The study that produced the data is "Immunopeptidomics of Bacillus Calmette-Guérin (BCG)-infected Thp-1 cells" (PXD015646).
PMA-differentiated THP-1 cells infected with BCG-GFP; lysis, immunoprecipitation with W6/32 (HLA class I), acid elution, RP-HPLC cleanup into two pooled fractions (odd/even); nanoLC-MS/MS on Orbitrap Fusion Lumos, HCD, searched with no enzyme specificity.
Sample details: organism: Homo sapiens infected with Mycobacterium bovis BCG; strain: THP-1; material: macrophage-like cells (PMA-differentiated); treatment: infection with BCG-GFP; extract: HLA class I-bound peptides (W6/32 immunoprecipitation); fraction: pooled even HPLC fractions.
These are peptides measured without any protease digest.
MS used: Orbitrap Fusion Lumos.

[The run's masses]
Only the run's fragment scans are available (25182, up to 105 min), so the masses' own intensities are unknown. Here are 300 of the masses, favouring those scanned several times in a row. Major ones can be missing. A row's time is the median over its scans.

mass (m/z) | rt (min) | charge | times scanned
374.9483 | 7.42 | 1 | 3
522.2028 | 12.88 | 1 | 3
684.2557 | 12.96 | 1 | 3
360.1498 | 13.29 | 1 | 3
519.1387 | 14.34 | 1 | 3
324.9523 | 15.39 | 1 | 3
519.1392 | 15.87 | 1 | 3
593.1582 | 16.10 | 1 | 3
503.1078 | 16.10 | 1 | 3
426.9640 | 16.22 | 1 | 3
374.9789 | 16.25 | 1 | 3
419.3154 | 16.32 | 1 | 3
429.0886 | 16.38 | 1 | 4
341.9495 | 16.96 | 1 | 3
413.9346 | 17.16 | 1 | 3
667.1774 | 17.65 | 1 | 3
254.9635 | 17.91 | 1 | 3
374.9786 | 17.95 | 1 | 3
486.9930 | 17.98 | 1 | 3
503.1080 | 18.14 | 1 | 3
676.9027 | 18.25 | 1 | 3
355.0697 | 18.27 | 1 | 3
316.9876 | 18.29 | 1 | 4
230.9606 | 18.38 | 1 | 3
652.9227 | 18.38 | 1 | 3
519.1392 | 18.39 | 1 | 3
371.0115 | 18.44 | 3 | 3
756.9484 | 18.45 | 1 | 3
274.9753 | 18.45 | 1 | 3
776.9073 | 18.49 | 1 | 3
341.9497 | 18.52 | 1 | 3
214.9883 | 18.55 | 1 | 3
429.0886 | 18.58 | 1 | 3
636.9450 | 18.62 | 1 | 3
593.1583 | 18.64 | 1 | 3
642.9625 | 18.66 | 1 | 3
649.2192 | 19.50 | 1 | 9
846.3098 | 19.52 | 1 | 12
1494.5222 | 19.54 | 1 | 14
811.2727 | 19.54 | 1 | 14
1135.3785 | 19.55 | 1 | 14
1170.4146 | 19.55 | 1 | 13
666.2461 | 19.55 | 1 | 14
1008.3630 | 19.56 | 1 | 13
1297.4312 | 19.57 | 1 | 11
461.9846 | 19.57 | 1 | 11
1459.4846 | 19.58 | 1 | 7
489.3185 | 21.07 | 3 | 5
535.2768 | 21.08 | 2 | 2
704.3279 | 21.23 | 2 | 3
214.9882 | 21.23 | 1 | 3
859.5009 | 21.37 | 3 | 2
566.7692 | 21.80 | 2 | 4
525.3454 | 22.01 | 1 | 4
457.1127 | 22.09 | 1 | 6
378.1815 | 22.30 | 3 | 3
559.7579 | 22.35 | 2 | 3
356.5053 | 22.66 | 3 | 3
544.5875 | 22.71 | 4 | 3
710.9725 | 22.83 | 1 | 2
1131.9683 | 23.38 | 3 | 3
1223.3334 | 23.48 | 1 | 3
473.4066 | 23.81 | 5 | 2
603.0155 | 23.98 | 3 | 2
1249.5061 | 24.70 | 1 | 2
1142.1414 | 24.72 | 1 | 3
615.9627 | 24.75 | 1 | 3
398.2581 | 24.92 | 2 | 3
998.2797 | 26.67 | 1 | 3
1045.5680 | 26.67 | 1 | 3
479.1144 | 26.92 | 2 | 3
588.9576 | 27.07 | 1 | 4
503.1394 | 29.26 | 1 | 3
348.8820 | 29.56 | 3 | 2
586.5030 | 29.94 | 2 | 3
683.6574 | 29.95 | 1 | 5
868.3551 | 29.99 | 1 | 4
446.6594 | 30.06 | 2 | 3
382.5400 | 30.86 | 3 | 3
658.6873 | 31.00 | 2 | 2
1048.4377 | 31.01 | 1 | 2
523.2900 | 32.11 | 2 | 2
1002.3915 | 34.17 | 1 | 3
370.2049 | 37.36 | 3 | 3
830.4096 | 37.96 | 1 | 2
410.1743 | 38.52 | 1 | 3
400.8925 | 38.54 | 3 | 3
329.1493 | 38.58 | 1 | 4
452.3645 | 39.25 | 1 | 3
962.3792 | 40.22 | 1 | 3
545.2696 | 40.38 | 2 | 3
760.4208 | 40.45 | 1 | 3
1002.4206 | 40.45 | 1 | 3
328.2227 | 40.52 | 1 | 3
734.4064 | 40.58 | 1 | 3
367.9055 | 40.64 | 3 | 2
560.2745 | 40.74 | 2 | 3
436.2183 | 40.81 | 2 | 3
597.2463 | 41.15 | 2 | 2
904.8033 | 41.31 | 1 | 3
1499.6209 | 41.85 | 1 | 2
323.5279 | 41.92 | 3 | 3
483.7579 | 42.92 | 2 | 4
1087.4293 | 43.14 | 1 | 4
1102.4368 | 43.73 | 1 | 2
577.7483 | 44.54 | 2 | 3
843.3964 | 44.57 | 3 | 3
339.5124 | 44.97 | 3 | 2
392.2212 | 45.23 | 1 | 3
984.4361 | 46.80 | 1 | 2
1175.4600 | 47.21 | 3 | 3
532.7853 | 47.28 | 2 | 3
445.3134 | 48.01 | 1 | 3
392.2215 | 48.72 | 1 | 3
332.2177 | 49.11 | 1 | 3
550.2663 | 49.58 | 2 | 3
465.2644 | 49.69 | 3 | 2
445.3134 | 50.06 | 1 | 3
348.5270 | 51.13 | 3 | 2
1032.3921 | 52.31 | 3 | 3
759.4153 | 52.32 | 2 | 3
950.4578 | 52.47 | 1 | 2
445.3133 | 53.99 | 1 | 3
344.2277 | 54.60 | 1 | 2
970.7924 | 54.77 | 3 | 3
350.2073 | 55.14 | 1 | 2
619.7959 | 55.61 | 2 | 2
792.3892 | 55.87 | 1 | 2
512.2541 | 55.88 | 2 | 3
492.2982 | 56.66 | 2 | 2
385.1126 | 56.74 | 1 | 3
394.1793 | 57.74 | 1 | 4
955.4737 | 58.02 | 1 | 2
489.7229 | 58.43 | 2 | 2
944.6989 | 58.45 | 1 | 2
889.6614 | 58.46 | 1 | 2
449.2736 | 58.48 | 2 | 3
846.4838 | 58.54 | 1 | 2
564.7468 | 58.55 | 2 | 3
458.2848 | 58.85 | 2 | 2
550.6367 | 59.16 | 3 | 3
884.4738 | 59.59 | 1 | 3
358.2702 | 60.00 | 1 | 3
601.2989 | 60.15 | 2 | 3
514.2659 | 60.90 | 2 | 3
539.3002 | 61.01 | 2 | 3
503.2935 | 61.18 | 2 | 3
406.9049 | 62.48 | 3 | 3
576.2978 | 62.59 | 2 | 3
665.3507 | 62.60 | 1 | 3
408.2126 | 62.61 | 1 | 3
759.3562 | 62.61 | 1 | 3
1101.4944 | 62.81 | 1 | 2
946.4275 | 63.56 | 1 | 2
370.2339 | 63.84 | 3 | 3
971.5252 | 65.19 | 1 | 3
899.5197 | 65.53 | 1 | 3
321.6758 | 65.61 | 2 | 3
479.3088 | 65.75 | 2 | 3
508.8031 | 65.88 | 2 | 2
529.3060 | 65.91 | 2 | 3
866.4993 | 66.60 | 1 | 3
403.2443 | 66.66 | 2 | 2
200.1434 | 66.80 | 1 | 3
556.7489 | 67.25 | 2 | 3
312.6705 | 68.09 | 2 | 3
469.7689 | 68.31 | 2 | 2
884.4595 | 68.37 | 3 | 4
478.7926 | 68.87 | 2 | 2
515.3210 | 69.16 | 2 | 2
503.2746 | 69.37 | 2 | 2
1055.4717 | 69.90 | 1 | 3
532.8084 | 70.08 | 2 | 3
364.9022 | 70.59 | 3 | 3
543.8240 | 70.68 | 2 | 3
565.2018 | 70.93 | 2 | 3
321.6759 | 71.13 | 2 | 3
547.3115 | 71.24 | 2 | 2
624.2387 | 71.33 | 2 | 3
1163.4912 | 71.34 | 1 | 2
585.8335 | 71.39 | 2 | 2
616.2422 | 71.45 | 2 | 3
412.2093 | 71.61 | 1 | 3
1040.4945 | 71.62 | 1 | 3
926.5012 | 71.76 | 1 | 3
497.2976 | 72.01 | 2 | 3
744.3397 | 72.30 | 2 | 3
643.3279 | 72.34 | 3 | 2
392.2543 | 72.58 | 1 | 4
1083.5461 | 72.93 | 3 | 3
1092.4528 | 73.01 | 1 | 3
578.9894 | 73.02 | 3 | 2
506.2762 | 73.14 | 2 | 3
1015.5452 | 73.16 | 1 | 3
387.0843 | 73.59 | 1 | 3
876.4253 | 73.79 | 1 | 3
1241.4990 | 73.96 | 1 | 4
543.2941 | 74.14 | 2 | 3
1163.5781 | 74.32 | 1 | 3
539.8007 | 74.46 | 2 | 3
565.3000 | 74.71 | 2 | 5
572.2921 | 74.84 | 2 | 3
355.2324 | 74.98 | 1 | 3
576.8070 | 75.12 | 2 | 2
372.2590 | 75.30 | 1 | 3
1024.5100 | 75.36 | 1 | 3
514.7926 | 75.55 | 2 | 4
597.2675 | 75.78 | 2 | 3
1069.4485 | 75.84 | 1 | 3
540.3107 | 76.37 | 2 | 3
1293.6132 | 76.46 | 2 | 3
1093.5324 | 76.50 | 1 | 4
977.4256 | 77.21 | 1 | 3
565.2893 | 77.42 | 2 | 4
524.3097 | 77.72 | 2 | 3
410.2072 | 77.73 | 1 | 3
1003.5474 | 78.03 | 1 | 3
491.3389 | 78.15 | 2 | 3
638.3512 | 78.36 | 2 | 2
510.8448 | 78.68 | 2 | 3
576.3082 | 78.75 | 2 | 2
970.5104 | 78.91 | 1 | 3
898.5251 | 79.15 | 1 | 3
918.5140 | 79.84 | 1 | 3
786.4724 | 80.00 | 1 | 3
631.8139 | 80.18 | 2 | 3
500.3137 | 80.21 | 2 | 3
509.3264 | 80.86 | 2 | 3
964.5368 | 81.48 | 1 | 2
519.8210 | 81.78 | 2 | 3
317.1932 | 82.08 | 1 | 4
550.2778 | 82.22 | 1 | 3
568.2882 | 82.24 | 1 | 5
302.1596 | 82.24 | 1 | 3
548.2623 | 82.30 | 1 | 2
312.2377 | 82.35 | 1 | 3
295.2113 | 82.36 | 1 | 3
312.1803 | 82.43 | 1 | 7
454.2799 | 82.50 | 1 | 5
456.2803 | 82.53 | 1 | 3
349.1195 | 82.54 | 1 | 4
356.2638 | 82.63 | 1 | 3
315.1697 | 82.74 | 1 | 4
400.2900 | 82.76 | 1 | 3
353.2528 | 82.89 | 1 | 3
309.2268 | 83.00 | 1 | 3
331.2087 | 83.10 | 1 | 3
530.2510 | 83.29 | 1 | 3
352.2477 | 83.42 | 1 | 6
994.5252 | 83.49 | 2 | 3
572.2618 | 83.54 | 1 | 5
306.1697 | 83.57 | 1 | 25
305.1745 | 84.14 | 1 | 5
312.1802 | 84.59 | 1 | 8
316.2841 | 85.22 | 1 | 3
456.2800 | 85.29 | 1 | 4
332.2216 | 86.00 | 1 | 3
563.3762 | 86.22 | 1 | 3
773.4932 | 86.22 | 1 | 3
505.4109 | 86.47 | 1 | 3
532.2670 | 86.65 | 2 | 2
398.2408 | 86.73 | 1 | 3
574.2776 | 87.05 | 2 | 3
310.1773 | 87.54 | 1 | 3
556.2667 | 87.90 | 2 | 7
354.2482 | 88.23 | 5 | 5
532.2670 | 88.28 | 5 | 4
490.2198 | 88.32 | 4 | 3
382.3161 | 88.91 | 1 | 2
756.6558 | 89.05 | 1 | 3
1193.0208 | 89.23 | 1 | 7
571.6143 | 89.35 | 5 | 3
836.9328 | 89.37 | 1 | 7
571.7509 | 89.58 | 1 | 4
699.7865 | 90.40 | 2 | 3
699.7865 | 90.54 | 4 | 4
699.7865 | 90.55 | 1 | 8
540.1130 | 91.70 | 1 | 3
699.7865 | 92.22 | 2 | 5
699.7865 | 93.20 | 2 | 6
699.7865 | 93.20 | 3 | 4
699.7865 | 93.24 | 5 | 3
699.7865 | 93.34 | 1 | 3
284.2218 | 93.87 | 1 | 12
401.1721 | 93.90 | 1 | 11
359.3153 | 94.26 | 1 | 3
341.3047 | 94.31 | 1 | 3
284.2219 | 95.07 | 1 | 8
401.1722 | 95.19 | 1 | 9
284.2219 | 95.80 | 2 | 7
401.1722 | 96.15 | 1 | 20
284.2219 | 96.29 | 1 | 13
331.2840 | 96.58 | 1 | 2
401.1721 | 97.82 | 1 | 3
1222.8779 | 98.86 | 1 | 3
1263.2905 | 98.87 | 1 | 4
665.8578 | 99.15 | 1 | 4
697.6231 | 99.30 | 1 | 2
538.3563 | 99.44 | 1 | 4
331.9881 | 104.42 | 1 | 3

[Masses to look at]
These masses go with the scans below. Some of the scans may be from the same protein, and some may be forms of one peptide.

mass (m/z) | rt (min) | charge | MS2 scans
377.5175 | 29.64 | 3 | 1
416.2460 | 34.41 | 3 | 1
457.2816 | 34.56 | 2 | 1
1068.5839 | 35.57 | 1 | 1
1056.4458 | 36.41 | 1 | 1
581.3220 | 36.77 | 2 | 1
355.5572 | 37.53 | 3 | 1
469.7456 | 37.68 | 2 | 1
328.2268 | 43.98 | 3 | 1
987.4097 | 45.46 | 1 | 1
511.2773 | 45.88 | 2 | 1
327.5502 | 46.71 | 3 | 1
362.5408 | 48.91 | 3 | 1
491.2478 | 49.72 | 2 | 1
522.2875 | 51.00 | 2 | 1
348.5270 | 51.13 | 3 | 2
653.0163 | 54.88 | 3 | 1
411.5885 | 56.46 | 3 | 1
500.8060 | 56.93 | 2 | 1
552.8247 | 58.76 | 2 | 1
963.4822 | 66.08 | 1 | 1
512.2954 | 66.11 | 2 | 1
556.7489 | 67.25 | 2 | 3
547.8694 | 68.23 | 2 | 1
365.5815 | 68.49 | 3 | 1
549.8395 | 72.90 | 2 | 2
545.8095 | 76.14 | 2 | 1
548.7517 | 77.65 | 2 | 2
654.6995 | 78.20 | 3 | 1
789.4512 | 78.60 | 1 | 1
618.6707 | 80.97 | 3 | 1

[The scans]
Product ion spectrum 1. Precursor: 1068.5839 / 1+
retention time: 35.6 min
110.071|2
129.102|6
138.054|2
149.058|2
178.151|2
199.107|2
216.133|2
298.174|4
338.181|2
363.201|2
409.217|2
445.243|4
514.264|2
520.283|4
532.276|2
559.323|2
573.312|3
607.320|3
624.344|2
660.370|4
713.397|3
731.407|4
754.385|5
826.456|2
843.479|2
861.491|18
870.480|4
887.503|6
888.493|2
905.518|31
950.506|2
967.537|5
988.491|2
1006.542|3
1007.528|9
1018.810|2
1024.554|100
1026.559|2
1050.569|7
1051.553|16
Likeliest peptide: TPVFSKARY [0.99]
Source protein: Large ribosomal subunit protein uL5 (RPL11, P62913, Homo sapiens)
Peaks accounted for: b2 = 199.11 | b3 = 298.17 | y2 = 338.18 | FSK internal = 363.20 | y3 = 409.22 | b4 = 445.24 | b5-H2O = 514.26 | y4-NH3 = 520.28 | b5 = 532.28 | PVFSK internal = 559.32 | y5-NH3 = 607.32 | y5 = 624.34 | b6 = 660.37 | b7-H2O = 713.40 | b7 = 731.41 | y6-NH3 = 754.39 | y7 = 870.48 | b8 = 887.50 | y8-NH3 = 950.51 | y8 = 967.54 | p-H2O = 1050.57 | p-NH3 = 1051.55

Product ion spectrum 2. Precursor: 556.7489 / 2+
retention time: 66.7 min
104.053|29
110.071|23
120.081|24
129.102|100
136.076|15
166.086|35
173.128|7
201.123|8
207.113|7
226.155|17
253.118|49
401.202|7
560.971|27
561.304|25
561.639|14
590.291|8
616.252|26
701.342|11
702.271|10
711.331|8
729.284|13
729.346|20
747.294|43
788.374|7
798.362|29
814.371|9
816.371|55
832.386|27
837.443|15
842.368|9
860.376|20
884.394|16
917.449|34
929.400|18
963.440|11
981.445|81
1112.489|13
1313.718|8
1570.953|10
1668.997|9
Likeliest peptide: MPFM(ox)HSLSF [0.99]
Source protein: Histone-lysine N-methyltransferase ASH1L (ASH1L, Q9NR48, Homo sapiens)
Peaks accounted for: imm M = 104.05 | imm H = 110.07 | imm F = 120.08 | y1 = 166.09 | SL-CO internal = 173.13 | SL internal = 201.12 | y2 = 253.12 | y5 = 590.29 | PFM(ox)HS internal = 616.25 | b6-H2O = 729.28 | b6 = 747.29 | a7 = 832.39 | b7-H2O = 842.37 | b7 = 860.38 | y7 = 884.39 | y8-CH4SO = 917.45 | b8-H2O = 929.40 | y8-H2O = 963.44 | y8 = 981.45 | p = 1112.49

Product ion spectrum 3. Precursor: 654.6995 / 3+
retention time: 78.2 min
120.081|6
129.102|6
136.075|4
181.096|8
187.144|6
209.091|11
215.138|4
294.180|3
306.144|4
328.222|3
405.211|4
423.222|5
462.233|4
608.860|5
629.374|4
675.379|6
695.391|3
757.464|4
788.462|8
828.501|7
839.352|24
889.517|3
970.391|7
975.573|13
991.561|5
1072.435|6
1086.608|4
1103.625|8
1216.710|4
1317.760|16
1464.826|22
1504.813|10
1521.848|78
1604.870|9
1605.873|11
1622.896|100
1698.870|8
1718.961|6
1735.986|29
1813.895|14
Likeliest peptide: EPITGFTLQFAKRLQVN [0.99]
Source protein: Platelet glycoprotein 4 (CD36, P16671, Homo sapiens)
Peaks accounted for: imm F = 120.08 | IT-CO internal = 187.14 | b2-H2O = 209.09 | IT internal = 215.14 | TGF internal = 306.14 | b4-H2O = 423.22 | y10++ = 608.86 | y5 = 629.37 | y6 = 757.46 | y7 = 828.50 | y8 = 975.57 | y9-NH3 = 1086.61 | y9 = 1103.63 | y10 = 1216.71 | y11 = 1317.76 | y12 = 1464.83 | y13-NH3 = 1504.81 | y13 = 1521.85 | y14-H2O = 1604.87 | y14-NH3 = 1605.87 | y14 = 1622.90 | y15-NH3 = 1718.96 | y15 = 1735.99

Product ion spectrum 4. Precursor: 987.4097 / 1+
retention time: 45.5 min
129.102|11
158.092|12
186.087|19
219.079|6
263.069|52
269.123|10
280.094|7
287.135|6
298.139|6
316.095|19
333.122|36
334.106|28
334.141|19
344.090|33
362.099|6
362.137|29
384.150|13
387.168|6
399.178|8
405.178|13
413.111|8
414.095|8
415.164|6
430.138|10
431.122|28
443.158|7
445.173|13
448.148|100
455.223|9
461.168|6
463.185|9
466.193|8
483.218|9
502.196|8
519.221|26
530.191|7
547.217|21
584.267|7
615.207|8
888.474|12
Likeliest peptide: NAM(ox)DVTTGY [0.99]
Source protein: Outer kinetochore KNL1 complex subunit KNL1 (KNL1, Q8NG31, Homo sapiens)
Peaks accounted for: a2 = 158.09 | b2 = 186.09 | b3-CH4SO = 269.12 | b3 = 333.12 | AM(ox)D internal = 334.11 | M(ox)DV internal = 362.14 | b4-CH4SO = 384.15 | b4-H2O = 430.14 | b4-NH3 = 431.12 | b4 = 448.15 | M(ox)DVT internal = 463.19 | b5-CH4SO = 483.22 | a5 = 519.22 | b5-NH3 = 530.19 | b5 = 547.22 | b6-CH4SO = 584.27

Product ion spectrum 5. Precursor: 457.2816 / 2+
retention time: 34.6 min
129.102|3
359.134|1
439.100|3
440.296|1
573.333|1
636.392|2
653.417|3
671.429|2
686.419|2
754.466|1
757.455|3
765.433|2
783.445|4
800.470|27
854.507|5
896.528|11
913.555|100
Likeliest peptide: RALVGREL [0.90]
Source protein: Deubiquitinating protein VCPIP1 (VCPIP1, Q96JH7, Homo sapiens)
Peaks accounted for: b4 = 440.30 | y5 = 573.33 | b6-NH3 = 636.39 | b6 = 653.42 | y6 = 686.42 | y7 = 757.46 | b7-NH3 = 765.43 | p = 913.56

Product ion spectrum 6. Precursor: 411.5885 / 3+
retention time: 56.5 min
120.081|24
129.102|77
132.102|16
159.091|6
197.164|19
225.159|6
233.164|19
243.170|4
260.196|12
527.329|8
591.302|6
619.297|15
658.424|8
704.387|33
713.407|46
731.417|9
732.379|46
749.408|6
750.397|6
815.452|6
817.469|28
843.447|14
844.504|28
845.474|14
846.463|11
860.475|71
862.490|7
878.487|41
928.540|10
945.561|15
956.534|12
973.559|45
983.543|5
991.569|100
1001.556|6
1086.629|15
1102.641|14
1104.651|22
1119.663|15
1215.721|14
Likeliest peptide: KLFWRELKL [0.99]
Source protein: FH1/FH2 domain-containing protein 1 (FHOD1, Q9Y613, Homo sapiens)
Peaks accounted for: imm F = 120.08 | y1 = 132.10 | imm W = 159.09 | b2-NH3 = 225.16 | y2-NH3 = 243.17 | y2 = 260.20 | RELK internal = 527.33 | FWRE internal = 619.30 | y5 = 658.42 | b6-NH3 = 843.45 | y6 = 844.50 | b6 = 860.48 | a7 = 945.56 | b7-NH3 = 956.53 | b7 = 973.56 | y7 = 991.57 | y8 = 1104.65

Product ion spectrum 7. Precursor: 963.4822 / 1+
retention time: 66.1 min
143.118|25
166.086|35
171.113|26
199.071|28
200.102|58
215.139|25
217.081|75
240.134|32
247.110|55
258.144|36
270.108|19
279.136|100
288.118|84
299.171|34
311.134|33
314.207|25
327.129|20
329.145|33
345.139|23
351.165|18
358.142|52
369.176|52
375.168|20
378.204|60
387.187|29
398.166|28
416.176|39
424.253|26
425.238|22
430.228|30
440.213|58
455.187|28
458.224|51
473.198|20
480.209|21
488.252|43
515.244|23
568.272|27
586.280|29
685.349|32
Likeliest peptide: GLSEAQVM(ox)L [0.99]
Source protein: Kinesin light chain 4 (KLC4, Q9NSK0, Homo sapiens)
Peaks accounted for: a2 = 143.12 | b2 = 171.11 | y2-CH4SO = 215.14 | b3 = 258.14 | SEA-H2O internal = 270.11 | y2 = 279.14 | SEA internal = 288.12 | AQV internal = 299.17 | EAQ-H2O internal = 311.13 | y3-CH4SO = 314.21 | EAQ internal = 329.15 | b4-H2O = 369.18 | QVM(ox) internal = 375.17 | y3 = 378.20 | b4 = 387.19 | SEAQ internal = 416.18 | a5 = 430.23 | b5-H2O = 440.21 | b5 = 458.22 | y4-H2O = 488.25 | b6-H2O = 568.27 | b6 = 586.28 | b7 = 685.35

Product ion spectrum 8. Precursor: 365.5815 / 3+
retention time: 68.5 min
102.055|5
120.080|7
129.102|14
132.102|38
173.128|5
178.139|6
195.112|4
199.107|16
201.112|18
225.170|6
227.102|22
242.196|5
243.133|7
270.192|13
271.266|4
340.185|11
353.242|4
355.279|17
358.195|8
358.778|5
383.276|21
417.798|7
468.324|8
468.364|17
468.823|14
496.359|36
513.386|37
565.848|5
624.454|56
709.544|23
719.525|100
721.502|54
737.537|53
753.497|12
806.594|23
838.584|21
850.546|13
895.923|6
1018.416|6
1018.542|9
Likeliest peptide: RLLIKLPEL [0.99]
Source protein: Signal transducer and activator of transcription 4 (STAT4, Q14765, Homo sapiens)
Peaks accounted for: imm E = 102.06 | y1 = 132.10 | PE-CO internal = 199.11 | PE internal = 227.10 | a2 = 242.20 | y2-H2O = 243.13 | b2 = 270.19 | y3-H2O = 340.19 | a3 = 355.28 | y3 = 358.20 | b3 = 383.28 | b7++ = 417.80 | a4 = 468.36 | b4 = 496.36 | b5 = 624.45 | a6 = 709.54 | b6-H2O = 719.53 | b6 = 737.54

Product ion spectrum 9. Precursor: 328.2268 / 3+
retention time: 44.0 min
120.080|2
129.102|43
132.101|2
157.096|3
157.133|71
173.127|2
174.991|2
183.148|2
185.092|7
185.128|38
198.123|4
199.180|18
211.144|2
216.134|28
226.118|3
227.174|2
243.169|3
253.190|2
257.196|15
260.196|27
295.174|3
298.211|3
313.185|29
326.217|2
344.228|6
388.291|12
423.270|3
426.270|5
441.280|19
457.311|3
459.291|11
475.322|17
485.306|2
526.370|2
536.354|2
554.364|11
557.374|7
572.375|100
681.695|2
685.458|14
Likeliest peptide: IAIIPSKKL [0.99]
Source protein: Small ribosomal subunit protein eS17 (RPS17, P08708, Homo sapiens)
Peaks accounted for: y1 = 132.10 | PS-CO internal = 157.10 | a2 = 157.13 | IP-CO internal = 183.15 | PS internal = 185.09 | b2 = 185.13 | SK-H2O internal = 198.12 | II-CO internal = 199.18 | IP internal = 211.14 | SK internal = 216.13 | II internal = 227.17 | y2-NH3 = 243.17 | KK internal = 257.20 | y2 = 260.20 | PSK-H2O internal = 295.17 | b3 = 298.21 | PSK internal = 313.19 | SKK-H2O internal = 326.22 | SKK internal = 344.23 | y3 = 388.29 | IPSK internal = 426.27 | PSKK internal = 441.28 | y4-H2O = 457.31 | y4 = 475.32 | y5-H2O = 554.36 | y5 = 572.38 | y6 = 685.46

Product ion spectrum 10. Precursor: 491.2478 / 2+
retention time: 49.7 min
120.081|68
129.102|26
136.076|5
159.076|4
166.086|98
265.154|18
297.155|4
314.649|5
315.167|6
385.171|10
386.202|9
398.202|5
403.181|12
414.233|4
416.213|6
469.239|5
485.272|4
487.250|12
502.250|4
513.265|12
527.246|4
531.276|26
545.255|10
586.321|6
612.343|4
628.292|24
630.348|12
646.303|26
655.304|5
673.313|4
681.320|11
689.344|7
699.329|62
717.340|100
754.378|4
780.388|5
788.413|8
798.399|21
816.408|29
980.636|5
Likeliest peptide: DAKTETAVF [0.99]
Source protein: Serine/threonine-protein phosphatase 6 regulatory subunit 3 (PPP6R3, Q5H9R7, Homo sapiens)
Peaks accounted for: imm F = 120.08 | a2 = 159.08 | y1 = 166.09 | y2 = 265.15 | b3-H2O = 297.16 | b6-H2O++ = 314.65 | b3 = 315.17 | b4-H2O = 398.20 | TETA internal = 403.18 | b4 = 416.21 | b5-H2O = 527.25 | b5 = 545.26 | b6-H2O = 628.29 | b6 = 646.30 | a7 = 689.34 | b7-H2O = 699.33 | b7 = 717.34 | a8 = 788.41 | b8-H2O = 798.40 | b8 = 816.41

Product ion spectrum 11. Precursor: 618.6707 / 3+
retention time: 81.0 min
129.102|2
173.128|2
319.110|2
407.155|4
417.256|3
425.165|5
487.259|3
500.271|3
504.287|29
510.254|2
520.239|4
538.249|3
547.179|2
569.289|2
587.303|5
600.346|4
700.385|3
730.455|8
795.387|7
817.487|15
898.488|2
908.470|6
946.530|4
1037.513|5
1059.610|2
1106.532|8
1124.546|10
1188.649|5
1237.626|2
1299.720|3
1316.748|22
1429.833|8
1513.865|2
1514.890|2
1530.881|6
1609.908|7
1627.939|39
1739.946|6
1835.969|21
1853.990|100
Likeliest peptide: (pyro)-QDPTIKELESIISKRN [0.99]
Source protein: ADP-ribosyl cyclase/cyclic ADP-ribose hydrolase 1 (CD38, P28907, Homo sapiens)
Peaks accounted for: b4-H2O = 407.16 | y3 = 417.26 | b4 = 425.17 | y4-NH3 = 487.26 | KELE internal = 500.27 | y4 = 504.29 | b9-H2O++ = 510.25 | b5-H2O = 520.24 | b5 = 538.25 | y5-NH3 = 600.35 | y6 = 730.46 | b7 = 795.39 | y7 = 817.49 | b8 = 908.47 | y8 = 946.53 | b9 = 1037.51 | y9 = 1059.61 | b10-H2O = 1106.53 | b10 = 1124.55 | y10 = 1188.65 | b11 = 1237.63 | y11-NH3 = 1299.72 | y11 = 1316.75 | y12 = 1429.83 | y13-NH3 = 1513.87 | y13 = 1530.88 | y14-H2O = 1609.91 | y14 = 1627.94 | p = 1853.99

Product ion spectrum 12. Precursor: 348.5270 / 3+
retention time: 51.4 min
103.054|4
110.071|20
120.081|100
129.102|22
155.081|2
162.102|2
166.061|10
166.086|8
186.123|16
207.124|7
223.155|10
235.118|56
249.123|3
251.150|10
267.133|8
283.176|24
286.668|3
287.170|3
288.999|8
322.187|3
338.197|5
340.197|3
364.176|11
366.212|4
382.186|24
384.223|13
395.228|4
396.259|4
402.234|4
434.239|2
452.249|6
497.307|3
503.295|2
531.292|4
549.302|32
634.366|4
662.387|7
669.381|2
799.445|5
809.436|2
Likeliest peptide: FPHLPGKTF [0.99]
Source protein: Deubiquitinating protein VCPIP1 (VCPIP1, Q96JH7, Homo sapiens)
Peaks accounted for: imm H = 110.07 | imm F = 120.08 | PG internal = 155.08 | y1 = 166.09 | GK internal = 186.12 | PH-CO internal = 207.12 | HL-CO internal = 223.16 | PH internal = 235.12 | y2-H2O = 249.12 | HL internal = 251.15 | y2 = 267.13 | PGK internal = 283.18 | GKT internal = 287.17 | b3-H2O = 364.18 | b3 = 382.19 | PGKT internal = 384.22 | y3 = 395.23 | LPGK internal = 396.26 | y4-H2O = 434.24 | y4 = 452.25 | y5-H2O = 531.29 | y5 = 549.30 | y6 = 662.39 | y7 = 799.45

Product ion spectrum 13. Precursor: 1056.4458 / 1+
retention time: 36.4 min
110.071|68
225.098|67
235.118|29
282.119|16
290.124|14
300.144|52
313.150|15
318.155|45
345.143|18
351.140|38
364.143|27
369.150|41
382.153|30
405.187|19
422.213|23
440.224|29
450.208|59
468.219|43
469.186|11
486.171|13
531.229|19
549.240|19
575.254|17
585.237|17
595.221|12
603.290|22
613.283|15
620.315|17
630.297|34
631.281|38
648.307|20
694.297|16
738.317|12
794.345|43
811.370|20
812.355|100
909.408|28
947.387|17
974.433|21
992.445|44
Likeliest peptide: M(ox)PHSGSVYY [0.99]
Source protein: Nuclear receptor subfamily 4 group A member 2 (NR4A2, P43354, Homo sapiens)
Peaks accounted for: imm H = 110.07 | HSG internal = 282.12 | b3-CH4SO = 318.16 | y2 = 345.14 | HSGS internal = 369.15 | b3 = 382.15 | b4-CH4SO = 405.19 | b4 = 469.19 | b6-CH4SO = 549.24 | b7-CH4SO = 648.31 | b7-H2O = 694.30 | y7-H2O = 794.35 | b8-CH4SO = 811.37 | y7 = 812.36 | y8 = 909.41 | p-CH4SO = 992.45

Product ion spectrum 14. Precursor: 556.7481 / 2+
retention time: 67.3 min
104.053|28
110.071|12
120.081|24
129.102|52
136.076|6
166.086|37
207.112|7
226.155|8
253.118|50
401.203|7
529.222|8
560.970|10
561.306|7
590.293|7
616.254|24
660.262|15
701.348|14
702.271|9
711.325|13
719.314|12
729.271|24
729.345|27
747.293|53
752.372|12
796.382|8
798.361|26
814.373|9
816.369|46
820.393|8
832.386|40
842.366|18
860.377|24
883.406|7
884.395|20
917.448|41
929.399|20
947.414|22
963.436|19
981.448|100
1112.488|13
The same precursor as scan 2. Shared peaks include scan 2's b6, b7, y1, y2, y5, y7 and y8.
Likeliest peptide: MPFM(ox)HSLSF [0.99]
Source protein: Histone-lysine N-methyltransferase ASH1L (ASH1L, Q9NR48, Homo sapiens)
Peaks accounted for: imm M = 104.05 | imm H = 110.07 | imm F = 120.08 | y1 = 166.09 | y2 = 253.12 | PFM(ox)H internal = 529.22 | y5 = 590.29 | PFM(ox)HS internal = 616.25 | b5 = 660.26 | y6-H2O = 719.31 | b6 = 747.29 | b7-CH4SO = 796.38 | y7-CH4SO = 820.39 | a7 = 832.39 | b7-H2O = 842.37 | b7 = 860.38 | b8-CH4SO = 883.41 | y7 = 884.40 | y8-CH4SO = 917.45 | b8-H2O = 929.40 | b8 = 947.41 | y8-H2O = 963.44 | y8 = 981.45 | p = 1112.49

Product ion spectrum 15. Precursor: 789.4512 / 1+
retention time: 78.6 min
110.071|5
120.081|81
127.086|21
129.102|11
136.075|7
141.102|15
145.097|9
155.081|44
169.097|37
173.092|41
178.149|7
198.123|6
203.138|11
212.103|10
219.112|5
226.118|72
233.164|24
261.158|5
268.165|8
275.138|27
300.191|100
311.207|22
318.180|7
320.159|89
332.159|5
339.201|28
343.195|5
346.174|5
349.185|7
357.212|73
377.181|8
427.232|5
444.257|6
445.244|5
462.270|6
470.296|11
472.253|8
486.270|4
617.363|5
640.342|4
Likeliest peptide: TAFIGPAL [0.95]
Source protein: Choline/ethanolaminephosphotransferase 1 (CEPT1, Q9Y6K0, Homo sapiens)
Peaks accounted for: imm F = 120.08 | GP-CO internal = 127.09 | PA-CO internal = 141.10 | a2 = 145.10 | GP internal = 155.08 | PA internal = 169.10 | b2 = 173.09 | y2 = 203.14 | AF internal = 219.11 | GPA internal = 226.12 | FI-CO internal = 233.16 | FI internal = 261.16 | IGP internal = 268.17 | y3 = 300.19 | FIG internal = 318.18 | b3 = 320.16 | y4-H2O = 339.20 | y4 = 357.21 | y5 = 470.30 | b5-H2O = 472.25 | y6 = 617.36 | b7-H2O = 640.34

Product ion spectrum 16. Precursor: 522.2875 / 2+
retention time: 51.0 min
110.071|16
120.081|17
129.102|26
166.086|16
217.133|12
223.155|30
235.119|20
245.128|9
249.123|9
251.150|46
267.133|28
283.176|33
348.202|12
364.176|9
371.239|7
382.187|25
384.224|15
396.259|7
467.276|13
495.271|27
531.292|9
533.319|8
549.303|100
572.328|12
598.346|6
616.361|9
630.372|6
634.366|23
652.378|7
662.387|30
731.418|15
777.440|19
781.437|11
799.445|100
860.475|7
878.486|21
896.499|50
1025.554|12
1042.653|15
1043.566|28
Same neutral mass as scan 12, in a different charge state and at about the same time. Recurring here: scan 12's b3, y1, y2, y5, y6 and y7.
Likeliest peptide: FPHLPGKTF [0.99]
Source protein: Deubiquitinating protein VCPIP1 (VCPIP1, Q96JH7, Homo sapiens)
Peaks accounted for: imm H = 110.07 | imm F = 120.08 | y1 = 166.09 | a2 = 217.13 | HL-CO internal = 223.16 | PH internal = 235.12 | b2 = 245.13 | y2-H2O = 249.12 | HL internal = 251.15 | y2 = 267.13 | PGK internal = 283.18 | PHL internal = 348.20 | b3-H2O = 364.18 | b3 = 382.19 | PGKT internal = 384.22 | LPGK internal = 396.26 | a4 = 467.28 | b4 = 495.27 | y5-H2O = 531.29 | y5 = 549.30 | PHLPGK internal = 630.37 | y6 = 662.39 | b7 = 777.44 | y7-H2O = 781.44 | y7 = 799.45 | b8-H2O = 860.48 | b8 = 878.49 | y8 = 896.50 | p = 1043.57

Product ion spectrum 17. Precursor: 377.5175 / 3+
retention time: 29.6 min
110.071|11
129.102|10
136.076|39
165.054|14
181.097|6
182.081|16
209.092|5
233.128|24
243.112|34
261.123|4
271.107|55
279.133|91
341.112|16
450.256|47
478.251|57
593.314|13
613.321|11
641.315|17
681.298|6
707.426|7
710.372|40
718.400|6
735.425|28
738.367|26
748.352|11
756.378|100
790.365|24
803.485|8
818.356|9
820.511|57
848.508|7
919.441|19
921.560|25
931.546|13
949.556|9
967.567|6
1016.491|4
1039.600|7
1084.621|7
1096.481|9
Likeliest peptide: NPYPRSHPY [0.99]
Source protein: Fos-related antigen 2 (FOSL2, P15408, Homo sapiens)
Peaks accounted for: imm H = 110.07 | imm Y = 136.08 | y1 = 182.08 | y4-H2O++ = 243.11 | y2-H2O = 261.12 | y2 = 279.13 | PRSH internal = 478.25 | y5-H2O = 641.32 | y6-H2O = 738.37 | y6 = 756.38 | y7 = 919.44 | y8 = 1016.49

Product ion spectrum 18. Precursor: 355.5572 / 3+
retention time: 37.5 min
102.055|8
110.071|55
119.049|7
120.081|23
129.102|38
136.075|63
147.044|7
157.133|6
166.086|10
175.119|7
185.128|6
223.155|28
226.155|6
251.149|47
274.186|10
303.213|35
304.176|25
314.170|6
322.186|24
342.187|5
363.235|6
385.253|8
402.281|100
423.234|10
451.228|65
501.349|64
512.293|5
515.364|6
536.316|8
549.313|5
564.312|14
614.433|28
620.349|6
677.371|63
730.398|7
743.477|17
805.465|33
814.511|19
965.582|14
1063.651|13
Likeliest peptide: HLAELVKRV [0.99]
Source protein: Unconventional myosin-VI (MYO6, Q9UM54, Homo sapiens)
Peaks accounted for: imm E = 102.06 | imm H = 110.07 | LA-CO internal = 157.13 | LA internal = 185.13 | a2 = 223.16 | b2 = 251.15 | y2 = 274.19 | b3-H2O = 304.18 | LAE internal = 314.17 | b3 = 322.19 | y6-H2O++ = 363.24 | y3-NH3 = 385.25 | y3 = 402.28 | a4 = 423.23 | b4 = 451.23 | y4 = 501.35 | a5 = 536.32 | b5 = 564.31 | y5 = 614.43 | y6 = 743.48 | y7 = 814.51

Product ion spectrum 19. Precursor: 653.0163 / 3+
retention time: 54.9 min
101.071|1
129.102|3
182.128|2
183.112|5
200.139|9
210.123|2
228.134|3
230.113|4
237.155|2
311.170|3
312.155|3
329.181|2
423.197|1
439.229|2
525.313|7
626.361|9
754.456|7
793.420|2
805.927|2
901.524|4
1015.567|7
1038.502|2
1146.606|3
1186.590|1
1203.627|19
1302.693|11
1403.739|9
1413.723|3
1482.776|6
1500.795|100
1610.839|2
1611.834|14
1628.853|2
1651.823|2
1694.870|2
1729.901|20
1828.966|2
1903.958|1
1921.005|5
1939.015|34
Likeliest peptide: QVTQPTVGMNFKTPRGPV [0.99]
Source protein: Small ribosomal subunit protein eS17 (RPS17, P08708, Homo sapiens)
Peaks accounted for: a1 = 101.07 | a2 = 200.14 | b2-H2O = 210.12 | b2 = 228.13 | TQ internal = 230.11 | b3-H2O = 311.17 | b3-NH3 = 312.16 | b3 = 329.18 | b4-H2O = 439.23 | y5 = 525.31 | y6 = 626.36 | y7 = 754.46 | b8-H2O = 793.42 | y15-H2O++ = 805.93 | y8 = 901.52 | y9 = 1015.57 | b10-H2O = 1038.50 | y10 = 1146.61 | y11-NH3 = 1186.59 | y11 = 1203.63 | y12 = 1302.69 | y13 = 1403.74 | y14-H2O = 1482.78 | y14 = 1500.80 | y15-H2O = 1610.84 | y15-NH3 = 1611.83 | y15 = 1628.85 | y16 = 1729.90 | y17 = 1828.97

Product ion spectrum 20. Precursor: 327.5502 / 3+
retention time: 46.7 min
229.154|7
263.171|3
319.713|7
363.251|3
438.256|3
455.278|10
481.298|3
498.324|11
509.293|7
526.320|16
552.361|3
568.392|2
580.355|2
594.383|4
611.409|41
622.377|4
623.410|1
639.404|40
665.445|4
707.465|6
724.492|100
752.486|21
Likeliest peptide: RAARALLPL [0.99]
Source protein: Collagen alpha-1(VI) chain (COL6A1, P12109, Homo sapiens)
Peaks accounted for: y2 = 229.15 | b4-NH3 = 438.26 | a5 = 498.32 | b5-NH3 = 509.29 | b5 = 526.32 | a6 = 611.41 | b6-NH3 = 622.38 | b6 = 639.40 | a7 = 724.49 | b7 = 752.49

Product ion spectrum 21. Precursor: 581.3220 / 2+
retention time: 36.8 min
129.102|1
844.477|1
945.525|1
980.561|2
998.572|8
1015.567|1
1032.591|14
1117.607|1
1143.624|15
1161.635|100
Likeliest peptide: EPIRNRITY [0.90]
Source protein: Rab proteins geranylgeranyltransferase component A 2 (CHML, P26374, Homo sapiens)
Peaks accounted for: b8 = 980.56 | y8-NH3 = 1015.57 | y8 = 1032.59 | p = 1161.64

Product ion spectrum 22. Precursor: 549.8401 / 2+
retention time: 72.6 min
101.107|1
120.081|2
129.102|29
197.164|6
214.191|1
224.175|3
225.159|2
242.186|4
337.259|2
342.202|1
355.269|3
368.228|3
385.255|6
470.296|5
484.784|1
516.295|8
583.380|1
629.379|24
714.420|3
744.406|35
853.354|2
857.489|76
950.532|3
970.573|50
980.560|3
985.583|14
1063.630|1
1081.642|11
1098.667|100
Likeliest peptide: KLLDLMPRL [0.99]
Source protein: Integrator complex subunit 4 (INTS4, Q96HW7, Homo sapiens)
Peaks accounted for: a1 = 101.11 | a2 = 214.19 | b2-H2O = 224.18 | b2-NH3 = 225.16 | b2 = 242.19 | b3-H2O = 337.26 | LLD internal = 342.20 | b3 = 355.27 | y3-NH3 = 368.23 | y3 = 385.26 | b4 = 470.30 | y4 = 516.30 | b5 = 583.38 | y5 = 629.38 | b6 = 714.42 | y6 = 744.41 | y7 = 857.49 | y8 = 970.57 | p = 1098.67

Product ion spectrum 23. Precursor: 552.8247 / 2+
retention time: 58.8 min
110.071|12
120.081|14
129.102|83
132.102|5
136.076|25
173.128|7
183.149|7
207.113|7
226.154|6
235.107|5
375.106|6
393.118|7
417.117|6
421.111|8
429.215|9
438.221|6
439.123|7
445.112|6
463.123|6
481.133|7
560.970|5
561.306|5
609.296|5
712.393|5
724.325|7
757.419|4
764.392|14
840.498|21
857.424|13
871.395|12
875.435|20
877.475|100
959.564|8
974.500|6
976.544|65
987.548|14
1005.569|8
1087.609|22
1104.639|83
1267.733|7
Likeliest peptide: KVLDRLDFV [0.99]
Source protein: Regulator of microtubule dynamics protein 3 (RMDN3, Q96TC7, Homo sapiens)
Peaks accounted for: imm F = 120.08 | y6 = 764.39 | b7 = 840.50 | y7 = 877.48 | y8 = 976.54 | p = 1104.64

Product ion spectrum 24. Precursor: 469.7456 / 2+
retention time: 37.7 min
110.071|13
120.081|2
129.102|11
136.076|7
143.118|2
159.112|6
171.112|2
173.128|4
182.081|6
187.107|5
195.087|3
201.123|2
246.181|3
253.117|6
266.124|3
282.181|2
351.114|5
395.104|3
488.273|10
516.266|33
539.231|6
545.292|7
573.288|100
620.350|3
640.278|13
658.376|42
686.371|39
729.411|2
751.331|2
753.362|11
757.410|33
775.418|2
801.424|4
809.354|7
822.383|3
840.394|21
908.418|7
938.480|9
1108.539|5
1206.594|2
Likeliest peptide: HGALHGLAY [0.99]
Source protein: Serine/threonine-protein kinase TAO3 (TAOK3, Q9H2K8, Homo sapiens)
Peaks accounted for: imm H = 110.07 | imm Y = 136.08 | GL-CO internal = 143.12 | GL internal = 171.11 | y1 = 182.08 | b2 = 195.09 | y2 = 253.12 | b3 = 266.12 | a5 = 488.27 | b5 = 516.27 | a6 = 545.29 | b6 = 573.29 | a7 = 658.38 | b7 = 686.37 | a8 = 729.41 | b8 = 757.41 | y8 = 801.42 | p = 938.48

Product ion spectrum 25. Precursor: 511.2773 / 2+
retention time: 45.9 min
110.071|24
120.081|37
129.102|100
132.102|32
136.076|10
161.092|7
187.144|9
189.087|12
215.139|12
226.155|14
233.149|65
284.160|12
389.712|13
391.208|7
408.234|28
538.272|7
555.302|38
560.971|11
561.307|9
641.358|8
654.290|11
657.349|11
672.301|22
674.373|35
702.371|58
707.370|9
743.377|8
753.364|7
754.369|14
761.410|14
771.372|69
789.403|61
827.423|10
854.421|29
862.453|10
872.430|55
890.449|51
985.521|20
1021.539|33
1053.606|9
Likeliest peptide: KAAHFFSTL [0.99]
Source protein: Acylglycerol kinase, mitochondrial (AGK, Q53H12, Homo sapiens)
Peaks accounted for: imm H = 110.07 | imm F = 120.08 | y1 = 132.10 | ST-CO internal = 161.09 | ST internal = 189.09 | y2-H2O = 215.14 | y2 = 233.15 | b4-NH3 = 391.21 | b4 = 408.23 | b5-NH3 = 538.27 | b5 = 555.30 | a6 = 674.37 | b6 = 702.37 | a7 = 761.41 | b7 = 789.40 | a8 = 862.45 | b8 = 890.45 | p = 1021.54

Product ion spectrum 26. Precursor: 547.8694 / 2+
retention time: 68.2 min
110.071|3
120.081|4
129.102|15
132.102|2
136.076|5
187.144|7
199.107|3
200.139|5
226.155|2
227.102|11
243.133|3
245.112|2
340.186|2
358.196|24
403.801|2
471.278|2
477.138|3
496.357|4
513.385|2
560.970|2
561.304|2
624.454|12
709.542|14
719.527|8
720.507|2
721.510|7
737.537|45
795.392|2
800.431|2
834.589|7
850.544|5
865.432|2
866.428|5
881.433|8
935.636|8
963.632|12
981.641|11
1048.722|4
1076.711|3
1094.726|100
Same neutral mass as scan 8, at another charge and at about the same time. Shared peaks include that scan's b4, b5, b6, y1 and y3.
Likeliest peptide: RLLIKLPEL [0.99]
Source protein: Signal transducer and activator of transcription 4 (STAT4, Q14765, Homo sapiens)
Peaks accounted for: y1 = 132.10 | y2-H2O = 243.13 | y3-H2O = 340.19 | y3 = 358.20 | y4 = 471.28 | b4 = 496.36 | b5 = 624.45 | a6 = 709.54 | b6-H2O = 719.53 | b6-NH3 = 720.51 | b6 = 737.54 | b7 = 834.59 | a8 = 935.64 | b8 = 963.63 | p = 1094.73

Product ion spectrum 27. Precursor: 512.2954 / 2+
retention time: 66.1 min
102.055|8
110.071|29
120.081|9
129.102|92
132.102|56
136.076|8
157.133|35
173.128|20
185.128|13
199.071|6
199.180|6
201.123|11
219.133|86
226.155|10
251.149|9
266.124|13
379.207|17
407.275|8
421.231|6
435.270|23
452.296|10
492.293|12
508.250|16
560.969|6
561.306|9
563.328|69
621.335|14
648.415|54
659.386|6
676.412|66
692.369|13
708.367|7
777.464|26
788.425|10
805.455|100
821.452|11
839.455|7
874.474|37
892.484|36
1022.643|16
Likeliest peptide: ALLHQLESL [0.99]
Source protein: Transcription intermediary factor 1-alpha (TRIM24, O15164, Homo sapiens)
Peaks accounted for: imm E = 102.06 | imm H = 110.07 | y1 = 132.10 | a2 = 157.13 | b2 = 185.13 | y2-H2O = 201.12 | y2 = 219.13 | LH internal = 251.15 | HQ internal = 266.12 | LHQ internal = 379.21 | a4 = 407.28 | b4 = 435.27 | LLHQ internal = 492.29 | HQLE internal = 508.25 | b5 = 563.33 | a6 = 648.42 | b6-NH3 = 659.39 | b6 = 676.41 | y6-H2O = 708.37 | a7 = 777.46 | b7-NH3 = 788.43 | b7 = 805.46 | y7-H2O = 821.45 | y7 = 839.46 | b8-H2O = 874.47 | b8 = 892.48

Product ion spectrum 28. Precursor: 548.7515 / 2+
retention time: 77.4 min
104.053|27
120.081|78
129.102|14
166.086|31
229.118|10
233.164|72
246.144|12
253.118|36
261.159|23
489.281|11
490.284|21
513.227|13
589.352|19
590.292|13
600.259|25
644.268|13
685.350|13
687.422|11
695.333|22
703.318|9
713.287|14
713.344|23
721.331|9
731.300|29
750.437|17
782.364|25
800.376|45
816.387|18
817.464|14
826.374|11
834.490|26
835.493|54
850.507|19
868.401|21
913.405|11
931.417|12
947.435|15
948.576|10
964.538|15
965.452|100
Against scan 14, the neutral mass is about 15.99 Da lighter. The peaks in common include that scan's y1, y2 and y5. Shifted by that mass: that scan's b5 to 644.27, b6 to 731.30, b8 to 931.42, y7 to 868.40, y8 to 965.45.
Likeliest peptide: MPFMHSLSF [0.99]
Source protein: Histone-lysine N-methyltransferase ASH1L (ASH1L, Q9NR48, Homo sapiens)
Peaks accounted for: imm M = 104.05 | imm F = 120.08 | y1 = 166.09 | y2 = 253.12 | PFMH internal = 513.23 | y5 = 590.29 | PFMHS internal = 600.26 | b5 = 644.27 | y6-H2O = 703.32 | b6-H2O = 713.29 | PFMHSL internal = 713.34 | y6 = 721.33 | b6 = 731.30 | b7-H2O = 826.37 | y7 = 868.40 | b8-H2O = 913.41 | b8 = 931.42 | y8-H2O = 947.44 | y8 = 965.45

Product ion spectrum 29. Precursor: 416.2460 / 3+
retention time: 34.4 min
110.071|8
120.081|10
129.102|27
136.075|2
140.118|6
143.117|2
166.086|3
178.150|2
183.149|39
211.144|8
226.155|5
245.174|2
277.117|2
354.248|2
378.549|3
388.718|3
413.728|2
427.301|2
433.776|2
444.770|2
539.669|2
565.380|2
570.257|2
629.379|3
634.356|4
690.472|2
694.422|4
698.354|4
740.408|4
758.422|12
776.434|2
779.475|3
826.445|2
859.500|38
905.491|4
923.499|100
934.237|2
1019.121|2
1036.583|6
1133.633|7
Likeliest peptide: LPIPKKM(ox)KEF [0.99]
Source protein: WD repeat and SOCS box-containing protein 2 (WSB2, Q9NYS7, Homo sapiens)
Peaks accounted for: imm F = 120.08 | y1 = 166.09 | a2 = 183.15 | b2 = 211.14 | PK internal = 226.16 | y2-H2O = 277.12 | PKK internal = 354.25 | y9+++ = 378.55 | y6++ = 413.73 | y4 = 570.26 | PKKM(ox)K internal = 629.38 | y5-CH4SO = 634.36 | y5 = 698.35 | PKKM(ox)KE internal = 758.42 | y6 = 826.45 | y7-CH4SO = 859.50 | y7-H2O = 905.49 | y7 = 923.50 | y8 = 1036.58 | y9 = 1133.63

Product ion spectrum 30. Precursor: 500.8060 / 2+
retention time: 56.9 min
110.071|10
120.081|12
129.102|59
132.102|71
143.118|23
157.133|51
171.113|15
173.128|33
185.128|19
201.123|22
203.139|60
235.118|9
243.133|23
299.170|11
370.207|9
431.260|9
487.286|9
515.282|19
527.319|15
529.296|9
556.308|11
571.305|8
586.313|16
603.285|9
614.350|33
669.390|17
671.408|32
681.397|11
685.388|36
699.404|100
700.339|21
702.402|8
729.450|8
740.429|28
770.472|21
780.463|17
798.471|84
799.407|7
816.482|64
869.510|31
Likeliest peptide: ALSKEGIVAL [0.98]
Source protein: T-complex protein 1 subunit zeta (CCT6A, P40227, Homo sapiens)
Peaks accounted for: y1 = 132.10 | GI-CO internal = 143.12 | a2 = 157.13 | GI internal = 171.11 | LS-CO internal = 173.13 | b2 = 185.13 | LS internal = 201.12 | y2 = 203.14 | b5 = 529.30 | b6 = 586.31 | a7 = 671.41 | b7-H2O = 681.40 | b7 = 699.40 | y7 = 729.45 | a8 = 770.47 | b8-H2O = 780.46 | b8 = 798.47 | y8 = 816.48 | b9 = 869.51

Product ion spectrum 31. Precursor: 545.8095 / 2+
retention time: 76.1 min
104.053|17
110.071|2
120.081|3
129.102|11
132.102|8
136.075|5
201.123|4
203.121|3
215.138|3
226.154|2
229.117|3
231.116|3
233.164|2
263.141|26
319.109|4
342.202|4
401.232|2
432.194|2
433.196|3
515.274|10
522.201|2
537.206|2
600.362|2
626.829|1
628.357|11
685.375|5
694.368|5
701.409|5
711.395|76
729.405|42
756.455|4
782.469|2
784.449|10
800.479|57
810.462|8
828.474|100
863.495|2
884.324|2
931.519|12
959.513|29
Likeliest peptide: RIMNLTVML [0.99]
Source protein: NudC domain-containing protein 1 (NUDCD1, Q96RS6, Homo sapiens)
Peaks accounted for: imm M = 104.05 | y1 = 132.10 | TV internal = 201.12 | VM-CO internal = 203.12 | LT internal = 215.14 | VM internal = 231.12 | y2 = 263.14 | b3 = 401.23 | b4 = 515.27 | a5 = 600.36 | b5 = 628.36 | a6 = 701.41 | b6-H2O = 711.40 | b6 = 729.41 | a7 = 800.48 | b7-H2O = 810.46 | b7 = 828.47 | a8 = 931.52 | b8 = 959.51

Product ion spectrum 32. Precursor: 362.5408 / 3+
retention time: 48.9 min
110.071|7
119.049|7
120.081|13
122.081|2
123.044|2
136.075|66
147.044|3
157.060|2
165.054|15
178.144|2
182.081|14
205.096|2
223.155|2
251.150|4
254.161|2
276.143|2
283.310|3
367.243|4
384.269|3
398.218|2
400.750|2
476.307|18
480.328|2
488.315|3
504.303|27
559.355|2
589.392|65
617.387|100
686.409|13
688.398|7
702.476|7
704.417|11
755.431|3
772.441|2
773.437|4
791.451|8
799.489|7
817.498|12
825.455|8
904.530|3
Likeliest peptide: LPRLHISSY [0.95]
Source protein: Protein broad-minded (TBC1D32, Q96NH3, Homo sapiens)
Peaks accounted for: imm H = 110.07 | imm Y = 136.08 | y1 = 182.08 | LH-CO internal = 223.16 | LH internal = 251.15 | PR internal = 254.16 | b3 = 367.24 | b4 = 480.33 | PRLH internal = 504.30 | a5 = 589.39 | b5 = 617.39 | PRLHIS internal = 704.42 | b7-H2O = 799.49 | b7 = 817.50 | b8 = 904.53

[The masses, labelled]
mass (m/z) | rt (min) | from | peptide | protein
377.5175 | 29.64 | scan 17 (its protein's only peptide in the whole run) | NPYPRSHPY | FOSL2 (rests on one peptide)
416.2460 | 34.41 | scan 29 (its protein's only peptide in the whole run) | LPIPKKM(ox)KEF | WSB2 (rests on one peptide)
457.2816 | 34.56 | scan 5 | RALVGREL | VCPIP1
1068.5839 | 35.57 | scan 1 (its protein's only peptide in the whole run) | TPVFSKARY | RPL11 (rests on one peptide)
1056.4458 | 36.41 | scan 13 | M(ox)PHSGSVYY | NR4A2
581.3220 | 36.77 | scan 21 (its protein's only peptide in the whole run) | EPIRNRITY | CHML (rests on one peptide)
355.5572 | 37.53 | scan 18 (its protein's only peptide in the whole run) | HLAELVKRV | MYO6 (rests on one peptide)
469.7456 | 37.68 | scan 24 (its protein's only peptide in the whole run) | HGALHGLAY | TAOK3 (rests on one peptide)
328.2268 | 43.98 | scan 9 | IAIIPSKKL | RPS17
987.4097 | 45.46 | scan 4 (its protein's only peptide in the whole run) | NAM(ox)DVTTGY | KNL1 (rests on one peptide)
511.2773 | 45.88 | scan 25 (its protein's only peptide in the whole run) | KAAHFFSTL | AGK (rests on one peptide)
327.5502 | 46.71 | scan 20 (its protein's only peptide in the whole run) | RAARALLPL | COL6A1 (rests on one peptide)
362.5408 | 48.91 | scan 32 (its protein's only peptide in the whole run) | LPRLHISSY | TBC1D32 (rests on one peptide)
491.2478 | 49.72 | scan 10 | DAKTETAVF | PPP6R3
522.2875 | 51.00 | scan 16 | FPHLPGKTF | VCPIP1
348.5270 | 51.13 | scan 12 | FPHLPGKTF | VCPIP1
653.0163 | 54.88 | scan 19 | QVTQPTVGMNFKTPRGPV | RPS17
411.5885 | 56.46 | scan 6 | KLFWRELKL | FHOD1
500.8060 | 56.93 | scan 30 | ALSKEGIVAL | CCT6A
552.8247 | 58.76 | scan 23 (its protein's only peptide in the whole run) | KVLDRLDFV | RMDN3 (rests on one peptide)
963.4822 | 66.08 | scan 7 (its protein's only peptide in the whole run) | GLSEAQVM(ox)L | KLC4 (rests on one peptide)
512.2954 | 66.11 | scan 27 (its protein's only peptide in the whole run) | ALLHQLESL | TRIM24 (rests on one peptide)
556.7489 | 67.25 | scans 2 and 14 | MPFM(ox)HSLSF | ASH1L
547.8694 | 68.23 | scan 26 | RLLIKLPEL | STAT4
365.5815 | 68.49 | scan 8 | RLLIKLPEL | STAT4
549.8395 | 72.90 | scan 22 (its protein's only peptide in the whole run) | KLLDLMPRL | INTS4 (rests on one peptide)
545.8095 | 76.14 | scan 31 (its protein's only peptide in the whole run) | RIMNLTVML | NUDCD1 (rests on one peptide)
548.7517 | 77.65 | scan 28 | MPFMHSLSF | ASH1L
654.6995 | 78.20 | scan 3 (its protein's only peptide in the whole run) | EPITGFTLQFAKRLQVN | CD36 (rests on one peptide)
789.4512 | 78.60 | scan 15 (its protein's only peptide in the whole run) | TAFIGPAL | CEPT1 (rests on one peptide)
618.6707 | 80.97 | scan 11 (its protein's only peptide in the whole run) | (pyro)-QDPTIKELESIISKRN | CD38 (rests on one peptide)

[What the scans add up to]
- Scans 5, 12 and 16: 2 peptides of Deubiquitinating protein VCPIP1 (VCPIP1, Q96JH7, Homo sapiens). These scans cover residues 226-233 and 942-950 of its 1222 residues.
- Scans 9 and 19: 2 peptides of Small ribosomal subunit protein eS17 (RPS17, P08708, Homo sapiens). These scans cover residues 38-46 and 118-135 of its 135 residues.